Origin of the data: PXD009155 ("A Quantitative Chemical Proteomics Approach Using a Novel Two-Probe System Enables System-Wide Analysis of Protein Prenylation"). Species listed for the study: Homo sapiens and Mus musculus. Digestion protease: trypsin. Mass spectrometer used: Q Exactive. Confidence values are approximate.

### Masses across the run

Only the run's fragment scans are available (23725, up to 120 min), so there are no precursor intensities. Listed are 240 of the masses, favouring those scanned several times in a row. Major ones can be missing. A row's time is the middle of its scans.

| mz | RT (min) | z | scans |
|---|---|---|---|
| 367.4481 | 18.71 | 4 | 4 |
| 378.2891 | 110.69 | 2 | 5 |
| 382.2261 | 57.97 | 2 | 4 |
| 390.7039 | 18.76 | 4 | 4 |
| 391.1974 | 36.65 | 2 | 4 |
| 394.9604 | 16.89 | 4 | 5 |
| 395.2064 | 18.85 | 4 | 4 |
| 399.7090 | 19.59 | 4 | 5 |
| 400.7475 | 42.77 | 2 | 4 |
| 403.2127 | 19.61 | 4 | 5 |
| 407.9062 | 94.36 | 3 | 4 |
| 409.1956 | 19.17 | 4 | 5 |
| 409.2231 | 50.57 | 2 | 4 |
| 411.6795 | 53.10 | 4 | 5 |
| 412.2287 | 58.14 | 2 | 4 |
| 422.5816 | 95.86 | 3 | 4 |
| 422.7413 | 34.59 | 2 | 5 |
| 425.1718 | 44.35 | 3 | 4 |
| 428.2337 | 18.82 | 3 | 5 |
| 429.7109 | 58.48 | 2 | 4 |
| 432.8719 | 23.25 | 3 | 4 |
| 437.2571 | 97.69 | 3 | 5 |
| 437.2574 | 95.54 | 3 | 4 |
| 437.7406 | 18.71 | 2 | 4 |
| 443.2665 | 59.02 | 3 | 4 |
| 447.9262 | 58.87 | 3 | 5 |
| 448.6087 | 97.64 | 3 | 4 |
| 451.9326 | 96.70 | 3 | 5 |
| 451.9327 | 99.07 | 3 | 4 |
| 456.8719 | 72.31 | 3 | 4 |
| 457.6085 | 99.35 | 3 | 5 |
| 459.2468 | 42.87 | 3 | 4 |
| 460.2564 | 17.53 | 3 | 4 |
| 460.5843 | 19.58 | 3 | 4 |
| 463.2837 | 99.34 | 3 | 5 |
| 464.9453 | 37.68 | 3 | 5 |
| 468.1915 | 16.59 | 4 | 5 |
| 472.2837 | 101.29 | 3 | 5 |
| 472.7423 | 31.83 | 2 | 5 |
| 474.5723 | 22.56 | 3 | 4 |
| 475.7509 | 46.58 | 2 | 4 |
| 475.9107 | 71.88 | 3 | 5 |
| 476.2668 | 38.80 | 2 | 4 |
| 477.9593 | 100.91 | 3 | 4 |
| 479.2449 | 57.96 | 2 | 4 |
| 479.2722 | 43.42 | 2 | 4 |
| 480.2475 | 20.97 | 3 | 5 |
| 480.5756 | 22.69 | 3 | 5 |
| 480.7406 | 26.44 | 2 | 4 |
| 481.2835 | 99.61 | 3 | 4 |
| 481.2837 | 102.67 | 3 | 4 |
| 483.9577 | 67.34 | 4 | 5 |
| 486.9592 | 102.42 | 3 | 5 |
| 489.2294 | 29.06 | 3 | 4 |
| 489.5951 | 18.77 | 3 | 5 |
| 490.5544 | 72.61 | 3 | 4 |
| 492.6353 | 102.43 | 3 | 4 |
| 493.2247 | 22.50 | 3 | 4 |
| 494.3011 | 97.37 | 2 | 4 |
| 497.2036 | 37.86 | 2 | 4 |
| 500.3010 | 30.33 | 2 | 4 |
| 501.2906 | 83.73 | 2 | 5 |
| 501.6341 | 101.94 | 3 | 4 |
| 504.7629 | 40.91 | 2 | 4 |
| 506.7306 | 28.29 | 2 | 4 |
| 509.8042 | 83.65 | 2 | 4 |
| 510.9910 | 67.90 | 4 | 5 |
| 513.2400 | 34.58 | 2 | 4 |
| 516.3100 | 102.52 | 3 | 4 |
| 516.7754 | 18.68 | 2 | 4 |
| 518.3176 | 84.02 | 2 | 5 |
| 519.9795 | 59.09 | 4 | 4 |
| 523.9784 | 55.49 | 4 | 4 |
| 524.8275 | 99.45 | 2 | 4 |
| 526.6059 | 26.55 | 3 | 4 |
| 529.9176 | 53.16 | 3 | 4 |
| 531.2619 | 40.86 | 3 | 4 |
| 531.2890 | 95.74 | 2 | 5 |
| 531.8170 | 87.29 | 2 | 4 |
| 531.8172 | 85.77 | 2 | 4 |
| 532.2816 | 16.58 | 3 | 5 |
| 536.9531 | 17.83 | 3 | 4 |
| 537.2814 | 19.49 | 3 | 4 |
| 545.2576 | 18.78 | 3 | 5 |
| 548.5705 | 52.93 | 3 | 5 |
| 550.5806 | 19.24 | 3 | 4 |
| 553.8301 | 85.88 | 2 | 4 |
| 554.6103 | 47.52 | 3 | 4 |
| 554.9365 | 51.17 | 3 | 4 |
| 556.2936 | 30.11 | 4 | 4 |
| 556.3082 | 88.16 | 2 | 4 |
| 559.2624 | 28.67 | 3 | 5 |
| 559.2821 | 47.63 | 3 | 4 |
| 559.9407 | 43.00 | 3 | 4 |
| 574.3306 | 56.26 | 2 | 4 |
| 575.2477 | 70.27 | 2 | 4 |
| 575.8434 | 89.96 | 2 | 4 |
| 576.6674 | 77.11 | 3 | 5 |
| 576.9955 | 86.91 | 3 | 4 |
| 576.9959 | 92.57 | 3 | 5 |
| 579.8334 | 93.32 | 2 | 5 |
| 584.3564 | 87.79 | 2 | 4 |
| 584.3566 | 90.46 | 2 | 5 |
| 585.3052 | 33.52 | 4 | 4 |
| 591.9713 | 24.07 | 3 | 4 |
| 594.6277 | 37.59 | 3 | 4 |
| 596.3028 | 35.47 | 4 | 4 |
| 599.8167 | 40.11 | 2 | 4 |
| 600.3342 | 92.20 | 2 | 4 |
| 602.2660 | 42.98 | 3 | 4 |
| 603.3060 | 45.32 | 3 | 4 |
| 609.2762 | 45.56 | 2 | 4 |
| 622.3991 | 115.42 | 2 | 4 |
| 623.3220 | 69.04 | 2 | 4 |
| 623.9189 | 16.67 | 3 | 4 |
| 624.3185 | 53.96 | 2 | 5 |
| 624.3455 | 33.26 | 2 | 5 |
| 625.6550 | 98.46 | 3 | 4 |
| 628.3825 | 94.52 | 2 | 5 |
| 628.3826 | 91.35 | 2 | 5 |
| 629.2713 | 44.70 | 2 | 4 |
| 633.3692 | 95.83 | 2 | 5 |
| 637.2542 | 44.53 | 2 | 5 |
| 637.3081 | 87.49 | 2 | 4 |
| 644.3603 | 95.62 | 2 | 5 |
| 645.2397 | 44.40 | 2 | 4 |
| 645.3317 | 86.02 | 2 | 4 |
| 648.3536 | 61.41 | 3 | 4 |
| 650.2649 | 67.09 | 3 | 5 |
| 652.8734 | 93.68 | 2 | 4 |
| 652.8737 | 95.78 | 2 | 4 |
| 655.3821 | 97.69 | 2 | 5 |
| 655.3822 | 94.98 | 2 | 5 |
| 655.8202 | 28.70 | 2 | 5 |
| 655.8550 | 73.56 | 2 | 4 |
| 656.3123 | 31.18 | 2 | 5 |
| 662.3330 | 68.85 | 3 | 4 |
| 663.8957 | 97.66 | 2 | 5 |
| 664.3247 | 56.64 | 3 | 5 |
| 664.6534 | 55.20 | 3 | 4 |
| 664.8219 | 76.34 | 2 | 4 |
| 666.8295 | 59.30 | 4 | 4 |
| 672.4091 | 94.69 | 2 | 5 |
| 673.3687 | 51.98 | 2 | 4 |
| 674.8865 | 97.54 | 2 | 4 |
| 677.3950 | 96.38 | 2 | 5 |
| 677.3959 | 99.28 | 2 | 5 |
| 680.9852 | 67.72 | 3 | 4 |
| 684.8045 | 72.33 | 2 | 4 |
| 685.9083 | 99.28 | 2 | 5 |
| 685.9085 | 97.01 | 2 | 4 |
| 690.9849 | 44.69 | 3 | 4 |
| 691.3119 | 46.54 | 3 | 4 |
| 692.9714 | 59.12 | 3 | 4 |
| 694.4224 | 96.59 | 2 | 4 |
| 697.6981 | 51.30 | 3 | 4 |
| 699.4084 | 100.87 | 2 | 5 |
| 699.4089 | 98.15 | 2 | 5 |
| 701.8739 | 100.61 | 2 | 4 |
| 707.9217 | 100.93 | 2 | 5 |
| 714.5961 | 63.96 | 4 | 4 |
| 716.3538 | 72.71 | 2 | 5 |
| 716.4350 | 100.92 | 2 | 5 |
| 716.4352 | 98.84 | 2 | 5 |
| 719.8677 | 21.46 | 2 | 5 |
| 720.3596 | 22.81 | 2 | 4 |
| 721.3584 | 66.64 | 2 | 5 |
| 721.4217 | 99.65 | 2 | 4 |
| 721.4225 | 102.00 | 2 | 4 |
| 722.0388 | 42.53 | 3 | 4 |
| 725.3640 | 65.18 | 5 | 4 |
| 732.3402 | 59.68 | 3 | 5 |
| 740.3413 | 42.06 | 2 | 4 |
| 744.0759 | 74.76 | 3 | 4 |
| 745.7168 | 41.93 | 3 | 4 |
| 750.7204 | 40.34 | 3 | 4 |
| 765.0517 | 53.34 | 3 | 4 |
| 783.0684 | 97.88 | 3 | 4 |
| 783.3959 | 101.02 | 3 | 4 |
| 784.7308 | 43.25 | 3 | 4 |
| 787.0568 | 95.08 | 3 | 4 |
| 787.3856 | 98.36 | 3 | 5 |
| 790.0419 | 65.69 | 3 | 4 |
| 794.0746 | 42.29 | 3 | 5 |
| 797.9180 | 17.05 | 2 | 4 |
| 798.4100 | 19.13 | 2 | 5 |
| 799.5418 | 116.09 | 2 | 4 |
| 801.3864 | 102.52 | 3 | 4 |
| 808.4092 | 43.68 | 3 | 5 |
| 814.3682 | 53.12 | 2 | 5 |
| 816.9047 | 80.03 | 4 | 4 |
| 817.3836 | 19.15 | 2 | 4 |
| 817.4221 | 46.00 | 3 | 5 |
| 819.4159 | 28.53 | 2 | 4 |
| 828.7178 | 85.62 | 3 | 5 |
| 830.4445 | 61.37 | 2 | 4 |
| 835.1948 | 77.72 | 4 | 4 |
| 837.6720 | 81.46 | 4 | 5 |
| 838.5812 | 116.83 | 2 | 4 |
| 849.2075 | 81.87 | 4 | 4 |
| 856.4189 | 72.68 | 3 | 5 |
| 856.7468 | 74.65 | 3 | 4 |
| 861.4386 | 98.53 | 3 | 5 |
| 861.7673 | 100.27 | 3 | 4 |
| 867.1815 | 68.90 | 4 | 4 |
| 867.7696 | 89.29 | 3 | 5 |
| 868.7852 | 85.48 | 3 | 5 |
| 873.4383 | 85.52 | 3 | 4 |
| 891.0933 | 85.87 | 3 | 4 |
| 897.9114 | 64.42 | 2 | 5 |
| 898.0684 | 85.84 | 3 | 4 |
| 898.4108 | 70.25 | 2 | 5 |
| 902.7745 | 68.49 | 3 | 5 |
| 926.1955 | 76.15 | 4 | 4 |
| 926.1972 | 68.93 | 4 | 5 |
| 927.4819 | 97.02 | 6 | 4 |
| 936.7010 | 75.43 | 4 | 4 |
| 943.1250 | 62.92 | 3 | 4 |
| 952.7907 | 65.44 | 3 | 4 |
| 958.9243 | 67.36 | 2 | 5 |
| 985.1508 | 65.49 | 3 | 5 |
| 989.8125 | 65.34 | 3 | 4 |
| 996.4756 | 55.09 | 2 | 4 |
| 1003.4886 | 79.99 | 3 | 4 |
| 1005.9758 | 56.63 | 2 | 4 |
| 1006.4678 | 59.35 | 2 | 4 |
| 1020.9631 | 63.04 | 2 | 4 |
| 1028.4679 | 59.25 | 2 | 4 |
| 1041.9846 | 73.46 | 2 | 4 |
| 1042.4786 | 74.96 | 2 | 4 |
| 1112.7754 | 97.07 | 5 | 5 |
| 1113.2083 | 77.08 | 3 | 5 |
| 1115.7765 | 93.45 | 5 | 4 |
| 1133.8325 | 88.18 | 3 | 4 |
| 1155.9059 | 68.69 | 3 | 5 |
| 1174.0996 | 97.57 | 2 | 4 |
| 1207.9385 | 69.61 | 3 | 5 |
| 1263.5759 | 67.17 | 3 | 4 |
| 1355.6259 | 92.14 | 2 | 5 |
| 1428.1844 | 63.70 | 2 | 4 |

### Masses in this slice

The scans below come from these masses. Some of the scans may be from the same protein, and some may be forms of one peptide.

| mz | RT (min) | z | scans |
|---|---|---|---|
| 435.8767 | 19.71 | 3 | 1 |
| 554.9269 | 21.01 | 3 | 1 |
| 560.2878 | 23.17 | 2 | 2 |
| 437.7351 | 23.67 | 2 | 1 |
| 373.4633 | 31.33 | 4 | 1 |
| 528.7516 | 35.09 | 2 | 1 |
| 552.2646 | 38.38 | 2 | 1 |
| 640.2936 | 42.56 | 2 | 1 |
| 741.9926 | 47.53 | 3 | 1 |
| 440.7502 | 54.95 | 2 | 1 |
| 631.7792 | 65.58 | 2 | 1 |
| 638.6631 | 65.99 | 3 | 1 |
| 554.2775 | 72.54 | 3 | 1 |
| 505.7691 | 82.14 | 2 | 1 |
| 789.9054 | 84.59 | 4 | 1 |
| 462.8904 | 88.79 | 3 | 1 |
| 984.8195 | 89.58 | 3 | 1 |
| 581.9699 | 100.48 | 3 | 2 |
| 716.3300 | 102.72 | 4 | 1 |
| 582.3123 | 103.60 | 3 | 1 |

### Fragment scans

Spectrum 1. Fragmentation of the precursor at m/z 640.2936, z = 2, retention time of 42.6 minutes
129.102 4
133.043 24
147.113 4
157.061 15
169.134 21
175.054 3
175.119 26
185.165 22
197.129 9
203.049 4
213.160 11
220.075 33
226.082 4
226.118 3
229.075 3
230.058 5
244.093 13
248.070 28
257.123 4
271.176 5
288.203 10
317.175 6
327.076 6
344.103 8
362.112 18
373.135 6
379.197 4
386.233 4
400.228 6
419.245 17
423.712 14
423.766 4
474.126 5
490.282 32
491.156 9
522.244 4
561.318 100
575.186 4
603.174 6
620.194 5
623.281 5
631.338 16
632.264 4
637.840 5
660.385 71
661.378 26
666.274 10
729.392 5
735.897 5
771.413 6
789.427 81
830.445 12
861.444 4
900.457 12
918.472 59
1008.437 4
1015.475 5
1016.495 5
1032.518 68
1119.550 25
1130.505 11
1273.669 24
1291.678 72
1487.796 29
Rank 1: C[Carbamidomethyl]SNEEVAAMIR
Reliability: 99%
Not ruled out: none found
Explained peaks:
133.043 a1+
175.119 y1+
220.075 a2+
226.082 NE-H2O internal
230.058 b2-H2O+
244.093 NE internal
248.070 b2+
271.176 y2-NH3+
288.203 y2+
344.103 b3-H2O+
362.112 b3+
373.135 NEE internal
419.245 y3+
474.126 b4-NH3+
490.282 y4+
491.156 b4+
561.318 y5+
603.174 b5-NH3+
620.194 b5+
660.385 y6+
771.413 y7-H2O+
789.427 y7+
900.457 y8-H2O+
918.472 y8+
1032.518 y9+
1119.550 y10+

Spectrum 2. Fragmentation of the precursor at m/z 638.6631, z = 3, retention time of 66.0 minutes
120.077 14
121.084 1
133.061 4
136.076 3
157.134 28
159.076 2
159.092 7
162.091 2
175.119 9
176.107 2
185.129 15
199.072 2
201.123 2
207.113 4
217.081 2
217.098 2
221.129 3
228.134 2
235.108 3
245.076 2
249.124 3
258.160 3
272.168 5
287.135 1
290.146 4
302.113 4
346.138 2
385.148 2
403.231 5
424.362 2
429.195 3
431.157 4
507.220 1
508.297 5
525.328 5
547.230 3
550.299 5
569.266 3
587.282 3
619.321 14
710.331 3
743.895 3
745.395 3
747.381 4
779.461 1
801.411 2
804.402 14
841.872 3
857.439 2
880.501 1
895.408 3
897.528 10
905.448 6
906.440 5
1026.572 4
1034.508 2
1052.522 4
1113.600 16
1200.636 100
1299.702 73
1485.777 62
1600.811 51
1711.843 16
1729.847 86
Rank 1: ALEDWVSSETSALPRPR
Reliability: 99%
Not ruled out: none found
Explained peaks:
157.134 a2+
159.076 SA internal
159.092 imm. W
175.119 y1+
185.129 b2+
199.072 SE-H2O internal
217.081 SE internal
245.076 ED internal
302.113 DW internal
429.195 b4+
431.157 EDW internal
508.297 y4-NH3+
525.328 y4+
880.501 y8-NH3+
897.528 y8+
1026.572 y9+
1113.600 y10+
1200.636 y11+
1299.702 y12+
1485.777 y13+
1600.811 y14+
1711.843 y15-H2O+
1729.847 y15+

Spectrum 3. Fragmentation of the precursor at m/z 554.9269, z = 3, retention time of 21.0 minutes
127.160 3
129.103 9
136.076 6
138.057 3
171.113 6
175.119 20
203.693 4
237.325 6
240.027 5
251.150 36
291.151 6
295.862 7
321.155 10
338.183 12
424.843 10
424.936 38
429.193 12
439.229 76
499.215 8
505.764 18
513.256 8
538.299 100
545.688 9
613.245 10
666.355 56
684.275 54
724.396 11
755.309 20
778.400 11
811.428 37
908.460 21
Rank 1: IHSDC[Carbamidomethyl]AANQQVTYR
Reliability: 99%
Not ruled out: none found
Explained peaks:
136.076 imm. Y
175.119 y1+
251.150 b2+
321.155 y2-NH3+
338.183 b3+
439.229 y3+
499.215 b9++
538.299 y4+
613.245 b5+
666.355 y5+
684.275 b6+
755.309 b7+
908.460 y7+

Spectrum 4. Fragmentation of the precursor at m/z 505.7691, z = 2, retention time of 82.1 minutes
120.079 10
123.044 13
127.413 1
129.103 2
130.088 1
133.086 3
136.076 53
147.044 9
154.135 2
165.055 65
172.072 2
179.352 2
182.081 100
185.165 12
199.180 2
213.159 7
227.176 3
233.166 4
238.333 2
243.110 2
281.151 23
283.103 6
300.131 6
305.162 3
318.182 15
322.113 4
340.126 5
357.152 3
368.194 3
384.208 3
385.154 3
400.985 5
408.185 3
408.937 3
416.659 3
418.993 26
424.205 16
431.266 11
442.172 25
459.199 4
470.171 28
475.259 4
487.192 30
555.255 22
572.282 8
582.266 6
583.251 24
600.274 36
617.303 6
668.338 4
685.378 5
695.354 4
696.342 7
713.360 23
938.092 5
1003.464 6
Rank 1: NGQGFILVY
Reliability: 99%
Not ruled out: none found
Explained peaks:
120.079 imm. F
136.076 imm. Y
172.072 b2+
182.081 y1+
185.165 LV-CO internal
199.180 IL-CO internal
213.159 LV internal
227.176 IL internal
243.110 GQG internal
281.151 y2+
283.103 b3-NH3+
300.131 b3+
318.182 GFI internal
340.126 b4-NH3+
357.152 b4+
431.266 GFIL internal
487.192 b5-NH3+
600.274 b6-NH3+
617.303 b6+
713.360 b7-NH3+

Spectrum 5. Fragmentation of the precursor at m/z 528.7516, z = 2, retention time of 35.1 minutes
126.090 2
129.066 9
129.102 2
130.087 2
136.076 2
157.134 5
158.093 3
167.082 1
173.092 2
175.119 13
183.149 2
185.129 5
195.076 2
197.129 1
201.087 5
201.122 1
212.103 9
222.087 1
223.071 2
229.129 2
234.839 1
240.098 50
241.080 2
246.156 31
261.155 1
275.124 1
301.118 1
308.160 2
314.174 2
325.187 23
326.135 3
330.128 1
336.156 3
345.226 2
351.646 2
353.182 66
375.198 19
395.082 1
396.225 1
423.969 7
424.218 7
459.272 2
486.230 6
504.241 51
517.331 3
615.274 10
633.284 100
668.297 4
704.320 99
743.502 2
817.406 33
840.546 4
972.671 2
Rank 1: [Gln->pyro-Glu]-QQLAEEEAR
Reliability: 99%
Not ruled out: none found
Explained peaks:
157.134 LA-CO internal
158.093 y1-NH3+
173.092 AE-CO internal
175.119 y1+
185.129 LA internal
201.087 AE internal
212.103 a2+
222.087 b2-H2O+
223.071 b2-NH3+
229.129 y2-NH3+
240.098 b2+
246.156 y2+
325.187 a3+
330.128 AEE internal
336.156 b3-NH3+
353.182 b3+
375.198 y3+
396.225 a4+
424.218 b4+
486.230 y4-H2O+
504.241 y4+
615.274 y5-H2O+
633.284 y5+
704.320 y6+
817.406 y7+

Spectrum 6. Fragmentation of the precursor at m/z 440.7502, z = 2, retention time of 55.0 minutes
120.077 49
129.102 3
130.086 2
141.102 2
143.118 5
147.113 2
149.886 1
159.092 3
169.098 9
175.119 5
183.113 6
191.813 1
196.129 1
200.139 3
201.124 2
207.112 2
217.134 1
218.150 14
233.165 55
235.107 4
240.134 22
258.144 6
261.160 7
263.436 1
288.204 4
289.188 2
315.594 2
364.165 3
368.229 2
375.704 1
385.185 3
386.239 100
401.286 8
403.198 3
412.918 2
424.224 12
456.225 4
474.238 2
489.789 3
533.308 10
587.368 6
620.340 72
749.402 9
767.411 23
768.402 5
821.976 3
Rank 1: LFSFPAAK
Reliability: 99%
Not ruled out: none found
Explained peaks:
129.102 y1-H2O+
130.086 y1-NH3+
141.102 PA-CO internal
147.113 y1+
169.098 PA internal
200.139 y2-H2O+
201.124 y2-NH3+
207.112 FS-CO internal
218.150 y2+
233.165 a2+
235.107 FS internal
240.134 PAA internal
261.160 b2+
289.188 y3+
368.229 y4-H2O+
386.239 y4+
403.198 SFPA internal
533.308 y5+
620.340 y6+
749.402 y7-H2O+
767.411 y7+

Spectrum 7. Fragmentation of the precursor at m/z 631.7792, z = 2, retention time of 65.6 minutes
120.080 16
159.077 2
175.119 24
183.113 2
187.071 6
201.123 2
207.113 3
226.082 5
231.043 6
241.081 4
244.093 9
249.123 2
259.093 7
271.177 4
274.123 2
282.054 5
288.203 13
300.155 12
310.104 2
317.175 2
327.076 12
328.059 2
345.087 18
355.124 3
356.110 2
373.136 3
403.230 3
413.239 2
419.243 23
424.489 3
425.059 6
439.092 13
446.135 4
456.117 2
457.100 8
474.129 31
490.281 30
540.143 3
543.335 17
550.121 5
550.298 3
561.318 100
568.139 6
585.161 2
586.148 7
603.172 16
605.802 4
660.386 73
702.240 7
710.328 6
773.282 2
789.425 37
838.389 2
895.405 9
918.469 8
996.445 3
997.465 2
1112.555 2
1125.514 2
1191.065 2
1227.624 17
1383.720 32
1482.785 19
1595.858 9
Against scan 1, this peptide measures about 17.03 Da lighter. The peaks in common include scan 1's y1+, y2+, y3+, y4+, y5+, y6+, y7+ and y8+. Shifted by that mass: that scan's b2+ to 231.043, b3+ to 345.087, b4+ to 474.129, b5+ to 603.172.
Rank 1: C[Pyro-carbamidomethyl]SNEEVAAMIR
Reliability: 75%
Not ruled out: none found
Explained peaks:
175.119 y1+
226.082 NE-H2O internal
231.043 b2+
241.081 EE-H2O internal
244.093 NE internal
259.093 EE internal
271.177 y2-NH3+
274.123 AAM internal
288.203 y2+
300.155 EVA internal
327.076 b3-H2O+
328.059 b3-NH3+
345.087 b3+
355.124 NEE-H2O internal
373.136 NEE internal
419.243 y3+
446.135 a4+
456.117 b4-H2O+
457.100 b4-NH3+
474.129 b4+
490.281 y4+
561.318 y5+
585.161 b5-H2O+
586.148 b5-NH3+
603.172 b5+
660.386 y6+
702.240 b6+
773.282 b7+
789.425 y7+
918.469 y8+

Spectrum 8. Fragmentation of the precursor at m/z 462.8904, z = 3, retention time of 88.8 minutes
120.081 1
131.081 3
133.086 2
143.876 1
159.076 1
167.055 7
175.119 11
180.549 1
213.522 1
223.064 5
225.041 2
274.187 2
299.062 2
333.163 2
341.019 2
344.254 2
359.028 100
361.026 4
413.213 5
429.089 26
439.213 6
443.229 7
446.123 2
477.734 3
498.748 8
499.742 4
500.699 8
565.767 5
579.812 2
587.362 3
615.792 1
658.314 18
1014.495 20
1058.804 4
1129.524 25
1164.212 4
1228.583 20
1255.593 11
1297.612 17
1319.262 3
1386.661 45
Rank 1: ASVDELFAEIVR + a calcium ion in place of two protons (+37.947 Da) (site open)
Reliability: 90%
Not ruled out: none found
Explained peaks:
120.081 imm. F
131.081 a2+
159.076 b2+
175.119 y1+
274.187 y2+
439.213 y11+++
443.229 y7++
498.748 y8-H2O++
658.314 y11++
1014.495 y8+
1129.524 y9+
1228.583 y10+
1297.612 y11-H2O+
1386.661 precursor+

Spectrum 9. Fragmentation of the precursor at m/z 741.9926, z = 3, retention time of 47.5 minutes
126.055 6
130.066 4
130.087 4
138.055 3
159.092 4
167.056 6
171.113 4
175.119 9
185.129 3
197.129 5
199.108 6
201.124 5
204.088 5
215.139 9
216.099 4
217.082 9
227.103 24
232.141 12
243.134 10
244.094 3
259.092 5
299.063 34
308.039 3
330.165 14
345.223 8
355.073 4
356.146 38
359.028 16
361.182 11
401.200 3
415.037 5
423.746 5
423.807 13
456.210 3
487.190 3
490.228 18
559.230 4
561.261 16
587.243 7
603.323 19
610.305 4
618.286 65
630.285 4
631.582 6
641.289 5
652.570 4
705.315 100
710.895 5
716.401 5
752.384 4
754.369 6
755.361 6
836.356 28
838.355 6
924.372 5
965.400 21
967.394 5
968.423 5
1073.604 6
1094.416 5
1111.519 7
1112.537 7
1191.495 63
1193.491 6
Rank 1: TDLANGSLSSSPEEMSGAEEGR
Reliability: 99%
Not ruled out: none found
Explained peaks:
175.119 y1+
185.129 LA internal
199.108 PE-CO internal
201.124 SL internal
216.099 SGA internal
217.082 b2+
227.103 PE internal
232.141 y2+
259.092 EE internal
330.165 b3+
356.146 PEE internal
361.182 y3+
401.200 b4+
490.228 y4+
561.261 y5+
587.243 y11-H2O++
618.286 y6+
641.289 b7-H2O+
705.315 y7+
754.369 b8-H2O+
755.361 b8-NH3+
836.356 y8+
965.400 y9+
1112.537 b12-H2O+
1191.495 y11+

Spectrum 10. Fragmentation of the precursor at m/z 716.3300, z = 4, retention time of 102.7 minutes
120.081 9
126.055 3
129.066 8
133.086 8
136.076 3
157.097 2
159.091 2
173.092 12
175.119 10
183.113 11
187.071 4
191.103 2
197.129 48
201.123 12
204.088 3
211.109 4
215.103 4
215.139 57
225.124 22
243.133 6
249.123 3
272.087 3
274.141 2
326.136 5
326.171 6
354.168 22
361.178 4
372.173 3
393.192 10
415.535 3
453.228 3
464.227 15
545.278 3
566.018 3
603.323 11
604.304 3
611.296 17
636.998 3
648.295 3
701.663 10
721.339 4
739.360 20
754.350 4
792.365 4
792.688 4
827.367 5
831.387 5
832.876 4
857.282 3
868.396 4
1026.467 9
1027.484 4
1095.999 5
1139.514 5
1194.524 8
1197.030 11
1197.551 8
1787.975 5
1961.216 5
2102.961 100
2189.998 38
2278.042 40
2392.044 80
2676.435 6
Rank 1: EIEVDSSPSVLEILDTAGTEQFASMR with a calcium ion in place of two protons (+37.947 Da); the site is not settled
Reliability: 40%
Not ruled out: none found
Explained peaks:
120.081 imm. F
129.066 AG internal
173.092 TA internal
175.119 y1+
215.103 VD internal
215.139 a2+
225.124 b2-H2O+
243.133 b2+
354.168 b3-H2O+
361.178 y6-H2O++
372.173 b3+
393.192 y3+
453.228 b4-H2O+
464.227 y4+
611.296 y5+
648.295 y12-H2O++
721.339 y6-H2O+
739.360 y6+
868.396 y7+
1026.467 y9+
2102.961 y19+
2189.998 y20+
2392.044 y22+

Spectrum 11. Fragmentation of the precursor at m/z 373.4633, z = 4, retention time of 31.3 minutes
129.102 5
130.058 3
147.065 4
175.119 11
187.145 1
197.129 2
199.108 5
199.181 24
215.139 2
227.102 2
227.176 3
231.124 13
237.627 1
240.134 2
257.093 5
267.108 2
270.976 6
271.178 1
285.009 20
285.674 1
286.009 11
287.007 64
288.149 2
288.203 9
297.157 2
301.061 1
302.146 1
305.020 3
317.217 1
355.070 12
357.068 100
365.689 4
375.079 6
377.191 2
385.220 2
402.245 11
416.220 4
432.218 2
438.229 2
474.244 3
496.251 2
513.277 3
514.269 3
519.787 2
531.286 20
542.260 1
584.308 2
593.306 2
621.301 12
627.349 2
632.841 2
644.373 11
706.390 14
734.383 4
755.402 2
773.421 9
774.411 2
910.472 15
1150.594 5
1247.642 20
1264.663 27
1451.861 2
Rank 1: LLPEKHEIENLR
Reliability: 99%
Not ruled out: none found
Explained peaks:
175.119 y1+
199.181 a2+
227.176 b2+
271.178 y2-NH3+
288.203 y2+
385.220 y3-NH3+
402.245 y3+
513.277 y4-H2O+
519.787 y8++
531.286 y4+
584.308 y9++
621.301 PEKHE internal
627.349 y5-NH3+
632.841 y10++
644.373 y5+
734.383 PEKHEI internal
755.402 y6-H2O+
773.421 y6+
910.472 y7+
1150.594 y9-NH3+
1247.642 y10-NH3+
1264.663 y10+

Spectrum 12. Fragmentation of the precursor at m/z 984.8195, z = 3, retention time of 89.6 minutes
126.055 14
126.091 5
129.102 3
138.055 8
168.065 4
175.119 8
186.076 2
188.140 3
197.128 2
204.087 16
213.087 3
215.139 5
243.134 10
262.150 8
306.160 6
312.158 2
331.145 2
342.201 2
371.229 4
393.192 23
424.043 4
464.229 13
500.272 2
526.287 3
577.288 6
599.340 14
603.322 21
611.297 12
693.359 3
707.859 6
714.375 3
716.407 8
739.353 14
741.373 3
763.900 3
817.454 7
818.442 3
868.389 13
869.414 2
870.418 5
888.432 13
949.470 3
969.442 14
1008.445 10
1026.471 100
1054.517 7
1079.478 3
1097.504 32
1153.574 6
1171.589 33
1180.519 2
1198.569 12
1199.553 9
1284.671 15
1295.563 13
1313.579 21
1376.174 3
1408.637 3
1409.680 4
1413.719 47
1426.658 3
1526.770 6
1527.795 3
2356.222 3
Rank 1: KEIEVDSSPSVLEILDTAGTEQFASMR
Reliability: 99%
Not ruled out: none found
Explained peaks:
175.119 y1+
215.139 EI-CO internal
243.134 EI internal
306.160 y2+
342.201 IEV internal
371.229 b3+
393.192 y3+
464.229 y4+
500.272 b4+
526.287 PSVLE internal
577.288 b11-H2O++
599.340 b5+
611.297 y5+
714.375 b6+
739.353 y6+
763.900 b14++
868.389 y7+
870.418 b8-H2O+
888.432 b8+
969.442 y8+
1026.471 y9+
1054.517 b10-H2O+
1097.504 y10+
1153.574 b11-H2O+
1171.589 b11+
1284.671 b12+
1295.563 y12-H2O+
1313.579 y12+
1408.637 y13-H2O+
1413.719 b13+
1426.658 y13+

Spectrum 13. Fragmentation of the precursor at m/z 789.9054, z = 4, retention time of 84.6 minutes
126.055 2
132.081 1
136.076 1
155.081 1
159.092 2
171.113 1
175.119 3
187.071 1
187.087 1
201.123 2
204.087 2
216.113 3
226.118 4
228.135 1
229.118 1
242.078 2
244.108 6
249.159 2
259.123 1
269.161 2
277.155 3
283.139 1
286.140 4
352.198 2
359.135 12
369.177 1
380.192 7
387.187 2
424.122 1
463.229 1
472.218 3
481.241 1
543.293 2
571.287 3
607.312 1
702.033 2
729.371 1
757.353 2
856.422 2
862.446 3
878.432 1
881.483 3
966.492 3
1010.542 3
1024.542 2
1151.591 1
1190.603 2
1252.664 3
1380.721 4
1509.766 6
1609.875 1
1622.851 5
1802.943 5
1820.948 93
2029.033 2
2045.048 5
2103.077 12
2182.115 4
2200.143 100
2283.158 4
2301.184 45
Rank 1: GWDLVDAVTPGPQPTLEQLEEGGPRPLER
Reliability: 99%
Not ruled out: none found
Explained peaks:
155.081 PG internal
159.092 imm. W
171.113 AV internal
175.119 y1+
187.071 DA internal
201.123 VT internal
216.113 a2+
226.118 PQ internal
229.118 DL internal
244.108 b2+
283.139 GPQ internal
286.140 VDA internal
359.135 b3+
380.192 PGPQ internal
387.187 DAVT internal
472.218 b4+
543.293 a5+
571.287 b5+
757.353 b7+
856.422 b8+
862.446 y15++
966.492 y17-NH3++
1010.542 y9+
1252.664 y11+
1380.721 y12+
1509.766 y13+
1622.851 y14+
1802.943 y16-H2O+
1820.948 y16+
2029.033 y18-NH3+
2103.077 y19+
2182.115 y20-H2O+
2200.143 y20+
2283.158 y21-H2O+
2301.184 y21+

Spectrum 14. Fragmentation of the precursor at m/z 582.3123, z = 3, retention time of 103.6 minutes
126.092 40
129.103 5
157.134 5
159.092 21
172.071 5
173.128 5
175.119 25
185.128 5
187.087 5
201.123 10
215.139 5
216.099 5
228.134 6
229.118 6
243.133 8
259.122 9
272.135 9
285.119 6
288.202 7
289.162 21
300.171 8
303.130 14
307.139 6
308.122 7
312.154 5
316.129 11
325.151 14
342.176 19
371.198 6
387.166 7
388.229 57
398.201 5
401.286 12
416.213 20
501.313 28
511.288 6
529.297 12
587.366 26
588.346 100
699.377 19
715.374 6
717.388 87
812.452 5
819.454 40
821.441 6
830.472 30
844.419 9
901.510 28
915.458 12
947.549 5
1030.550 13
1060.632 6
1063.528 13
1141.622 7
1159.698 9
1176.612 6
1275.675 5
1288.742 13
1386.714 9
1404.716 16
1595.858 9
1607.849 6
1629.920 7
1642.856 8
Rank 1: SSQLLWEALESLVNR
Reliability: 99%
Not ruled out: none found
Explained peaks:
157.134 AL-CO internal
159.092 imm. W
173.128 SL-CO internal
175.119 y1+
185.128 AL internal
201.123 SL internal
215.139 LE-CO internal
216.099 SQ internal
243.133 LE internal
272.135 y2-NH3+
285.119 b3-H2O+
289.162 y2+
300.171 LW internal
303.130 b3+
316.129 WE internal
387.166 WEA internal
388.229 y3+
398.201 b4-H2O+
416.213 b4+
501.313 y4+
511.288 b5-H2O+
529.297 b5+
588.346 y5+
699.377 y6-H2O+
715.374 b6+
717.388 y6+
830.472 y7+
844.419 b7+
901.510 y8+
915.458 b8+
1030.550 y9+

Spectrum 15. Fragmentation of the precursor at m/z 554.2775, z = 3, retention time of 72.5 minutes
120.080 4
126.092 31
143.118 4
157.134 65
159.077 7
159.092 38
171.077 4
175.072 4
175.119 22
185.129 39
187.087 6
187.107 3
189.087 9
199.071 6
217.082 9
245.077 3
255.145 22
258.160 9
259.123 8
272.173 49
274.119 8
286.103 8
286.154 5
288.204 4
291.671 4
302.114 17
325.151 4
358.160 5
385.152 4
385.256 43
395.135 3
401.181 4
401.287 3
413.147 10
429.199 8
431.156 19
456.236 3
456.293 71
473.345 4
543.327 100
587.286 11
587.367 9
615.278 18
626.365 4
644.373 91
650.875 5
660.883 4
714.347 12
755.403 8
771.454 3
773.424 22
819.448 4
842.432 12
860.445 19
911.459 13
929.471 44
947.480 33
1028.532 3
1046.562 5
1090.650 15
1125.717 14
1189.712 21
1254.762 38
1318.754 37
Against scan 2, this peptide measures about 253.16 Da lighter. The peaks in common include scan 2's b2+, b4+ and y1+. Shifted by that mass: that scan's y4+ to 272.173 (y2+ here), y8+ to 644.373 (y6+ here), y9+ to 773.424 (y7+ here), y10+ to 860.445 (y8+ here), y11+ to 947.480 (y9+ here).
Rank 1: ALEDWVSSETSALPR
Reliability: 99%
Not ruled out: none found
Explained peaks:
157.134 a2+
159.077 SA internal
159.092 imm. W
171.077 TS-H2O internal
175.072 SS internal
175.119 y1+
185.129 b2+
187.107 VS internal
189.087 TS internal
199.071 SE-H2O internal
217.082 SE internal
245.077 ED internal
255.145 y2-NH3+
258.160 WV-CO internal
272.173 y2+
274.119 DW-CO internal
286.154 WV internal
302.114 DW internal
358.160 LED internal
385.256 y3+
401.181 DWV internal
413.147 EDW-H2O internal
429.199 b4+
431.156 EDW internal
456.293 y4+
543.327 y5+
587.286 a5+
615.278 b5+
626.365 y6-H2O+
644.373 y6+
714.347 b6+
755.403 y7-H2O+
773.424 y7+
842.432 y8-H2O+
860.445 y8+
929.471 y9-H2O+
947.480 y9+
1028.532 y10-H2O+

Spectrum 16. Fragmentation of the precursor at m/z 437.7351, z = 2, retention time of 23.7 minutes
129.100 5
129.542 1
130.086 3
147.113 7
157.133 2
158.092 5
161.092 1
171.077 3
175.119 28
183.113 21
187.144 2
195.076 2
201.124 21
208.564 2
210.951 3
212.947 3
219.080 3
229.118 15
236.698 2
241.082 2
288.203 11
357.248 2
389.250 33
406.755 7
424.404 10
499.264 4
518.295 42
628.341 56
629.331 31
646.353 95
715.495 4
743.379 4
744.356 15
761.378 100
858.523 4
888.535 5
Rank 1: LDQETLR
Reliability: 99%
Not ruled out: none found
Explained peaks:
158.092 y1-NH3+
175.119 y1+
201.124 a2+
229.118 b2+
288.203 y2+
389.250 y3+
518.295 y4+
628.341 y5-H2O+
629.331 y5-NH3+
646.353 y5+
744.356 y6-NH3+
761.378 y6+

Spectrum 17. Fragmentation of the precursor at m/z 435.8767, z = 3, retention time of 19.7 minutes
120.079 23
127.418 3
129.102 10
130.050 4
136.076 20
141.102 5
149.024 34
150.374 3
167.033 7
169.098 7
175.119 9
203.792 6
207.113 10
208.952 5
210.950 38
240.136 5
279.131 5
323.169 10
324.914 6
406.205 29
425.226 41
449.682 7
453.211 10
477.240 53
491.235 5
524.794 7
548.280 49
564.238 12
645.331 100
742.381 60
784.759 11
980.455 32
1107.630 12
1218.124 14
Rank 1: FSSNQPPAAGSSR
Reliability: 99%
Not ruled out: none found
Explained peaks:
120.079 imm. F
141.102 PA-CO internal
169.098 PA internal
175.119 y1+
207.113 a2+
240.136 PAA internal
323.169 y7++
406.205 y4+
477.240 y5+
548.280 y6+
564.238 b5+
645.331 y7+
742.381 y8+

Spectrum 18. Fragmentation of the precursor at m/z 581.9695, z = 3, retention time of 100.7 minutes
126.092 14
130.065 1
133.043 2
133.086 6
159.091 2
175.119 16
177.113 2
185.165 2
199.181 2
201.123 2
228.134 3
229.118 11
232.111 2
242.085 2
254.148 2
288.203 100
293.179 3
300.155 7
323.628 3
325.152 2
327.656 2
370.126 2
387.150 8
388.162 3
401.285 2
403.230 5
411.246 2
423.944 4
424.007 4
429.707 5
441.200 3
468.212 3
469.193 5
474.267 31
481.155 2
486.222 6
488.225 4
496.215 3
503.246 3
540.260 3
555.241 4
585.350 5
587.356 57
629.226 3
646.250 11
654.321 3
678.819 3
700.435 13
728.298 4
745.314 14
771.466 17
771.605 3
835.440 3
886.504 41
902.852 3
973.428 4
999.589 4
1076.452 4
Rank 1: QEEVC[Carbamidomethyl]VIDALLADIR
Reliability: 99%
Not ruled out: none found
Explained peaks:
133.043 imm. C(cam)
175.119 y1+
201.123 EV-CO internal
229.118 EV internal
288.203 y2+
300.155 IDA internal
370.126 b3-NH3+
387.150 b3+
403.230 y3+
468.212 b4-H2O+
469.193 b4-NH3+
474.267 y4+
486.222 b4+
587.356 y5+
629.226 b5-NH3+
646.250 b5+
700.435 y6+
728.298 b6-NH3+
745.314 b6+
771.466 y7+
886.504 y8+
973.428 b8+
999.589 y9+

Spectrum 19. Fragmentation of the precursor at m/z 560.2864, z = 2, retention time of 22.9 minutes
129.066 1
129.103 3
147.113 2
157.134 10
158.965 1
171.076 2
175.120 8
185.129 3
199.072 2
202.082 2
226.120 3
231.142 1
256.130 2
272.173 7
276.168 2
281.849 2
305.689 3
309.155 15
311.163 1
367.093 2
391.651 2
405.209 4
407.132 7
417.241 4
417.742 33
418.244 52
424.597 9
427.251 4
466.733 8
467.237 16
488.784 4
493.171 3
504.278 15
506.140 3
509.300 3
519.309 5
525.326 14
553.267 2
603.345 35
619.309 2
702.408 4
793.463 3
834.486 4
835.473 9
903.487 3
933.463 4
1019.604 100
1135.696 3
Rank 1: ESSNVVVTER
Reliability: 95%
Not ruled out: none found
Explained peaks:
175.120 y1+
199.072 b2-H2O+
405.209 y3+
504.278 y4+
603.345 y5+
702.408 y6+
903.487 y8+

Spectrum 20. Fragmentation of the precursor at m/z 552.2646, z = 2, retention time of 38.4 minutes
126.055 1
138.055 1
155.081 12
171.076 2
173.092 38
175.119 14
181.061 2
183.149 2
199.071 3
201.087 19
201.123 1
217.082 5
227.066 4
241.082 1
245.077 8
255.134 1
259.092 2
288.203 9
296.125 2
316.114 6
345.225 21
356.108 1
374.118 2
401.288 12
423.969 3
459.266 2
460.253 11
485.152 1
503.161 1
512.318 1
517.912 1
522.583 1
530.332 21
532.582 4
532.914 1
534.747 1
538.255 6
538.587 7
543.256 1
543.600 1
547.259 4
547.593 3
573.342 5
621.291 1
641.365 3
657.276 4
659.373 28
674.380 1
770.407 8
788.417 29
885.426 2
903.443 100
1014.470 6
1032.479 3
Rank 1: AEDEEELLR
Reliability: 99%
Not ruled out: none found
Explained peaks:
173.092 a2+
175.119 y1+
201.087 b2+
217.082 ED-CO internal
227.066 ED-H2O internal
241.082 EE-H2O internal
245.077 ED internal
259.092 EE internal
288.203 y2+
316.114 b3+
356.108 EDE-H2O internal
374.118 EDE internal
401.288 y3+
503.161 EDEE internal
512.318 y4-H2O+
530.332 y4+
543.256 precursor-H2O++
641.365 y5-H2O+
659.373 y5+
770.407 y6-H2O+
788.417 y6+
885.426 y7-H2O+
903.443 y7+
1014.470 y8-H2O+
1032.479 y8+

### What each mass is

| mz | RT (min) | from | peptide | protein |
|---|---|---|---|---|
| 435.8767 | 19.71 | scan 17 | FSSNQPPAAGSSR | INF2 |
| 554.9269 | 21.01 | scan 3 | IHSDC[Carbamidomethyl]AANQQVTYR | DSG1, a contaminant |
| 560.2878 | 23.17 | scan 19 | ESSNVVVTER | DSG1, a contaminant |
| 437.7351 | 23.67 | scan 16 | LDQETLR | RAB32 |
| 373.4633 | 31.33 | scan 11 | LLPEKHEIENLR | INF2 |
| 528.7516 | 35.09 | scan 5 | [Gln->pyro-Glu]-QQLAEEEAR | INF2 |
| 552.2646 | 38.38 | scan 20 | AEDEEELLR | INF2 |
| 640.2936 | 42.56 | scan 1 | C[Carbamidomethyl]SNEEVAAMIR | INF2 |
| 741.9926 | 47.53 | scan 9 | TDLANGSLSSSPEEMSGAEEGR | DCAF8 |
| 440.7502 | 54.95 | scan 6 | LFSFPAAK | INF2 |
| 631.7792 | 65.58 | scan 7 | C[Pyro-carbamidomethyl]SNEEVAAMIR (uncertain) | INF2, if the peptide is right |
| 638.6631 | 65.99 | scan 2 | ALEDWVSSETSALPRPR | DCAF8 |
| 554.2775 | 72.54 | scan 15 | ALEDWVSSETSALPR | DCAF8 |
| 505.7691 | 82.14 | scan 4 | NGQGFILVY | RAP2B (or a close relative) |
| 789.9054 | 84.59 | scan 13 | GWDLVDAVTPGPQPTLEQLEEGGPRPLER | INF2 |
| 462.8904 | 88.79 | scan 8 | ASVDELFAEIVR with a calcium ion in place of two protons (+37.947 Da); the site is not settled | RAP2B |
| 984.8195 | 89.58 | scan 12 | KEIEVDSSPSVLEILDTAGTEQFASMR | RAP2B (or a close relative) |
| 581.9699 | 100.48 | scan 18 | QEEVC[Carbamidomethyl]VIDALLADIR | INF2 |
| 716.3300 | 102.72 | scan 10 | EIEVDSSPSVLEILDTAGTEQFASMR plus a calcium ion in place of two protons (+37.947 Da), site not determined (only a guess) | RAP2B (or a close relative), if the peptide is right |
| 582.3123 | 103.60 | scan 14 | SSQLLWEALESLVNR | INF2 |

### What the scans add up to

- Scans 1, 5, 6, 11, 13, 14, 17, 18 and 20: 9 peptides of Inverted formin-2 (INF2, Q27J81). These scans cover residues 253-261, 307-321, 605-612, 650-660, 678-689, 942-950, 967-981, 1046-1074 and 1116-1128 of its 1249 residues. Scan 7 may belong here too.
- Scans 2, 9 and 15: 3 peptides of DDB1- and CUL4-associated factor 8 (DCAF8, Q5TAQ9). These scans cover residues 12-33 and 135-151 of its 597 residues.
- Scans 3 and 19: 2 peptides of Desmoglein-1 (DSG1, Q02413), a common contaminant. These scans cover residues 73-86 and 916-925 of its 1049 residues.
- Scans 4, 8 and 12: 3 peptides of Ras-related protein Rap-2b (RAP2B, P61225). These scans cover residues 42-68, 74-82 and 151-162 of its 183 residues. 2 of the peptides could also come from a close relative. Scan 10 may belong here too.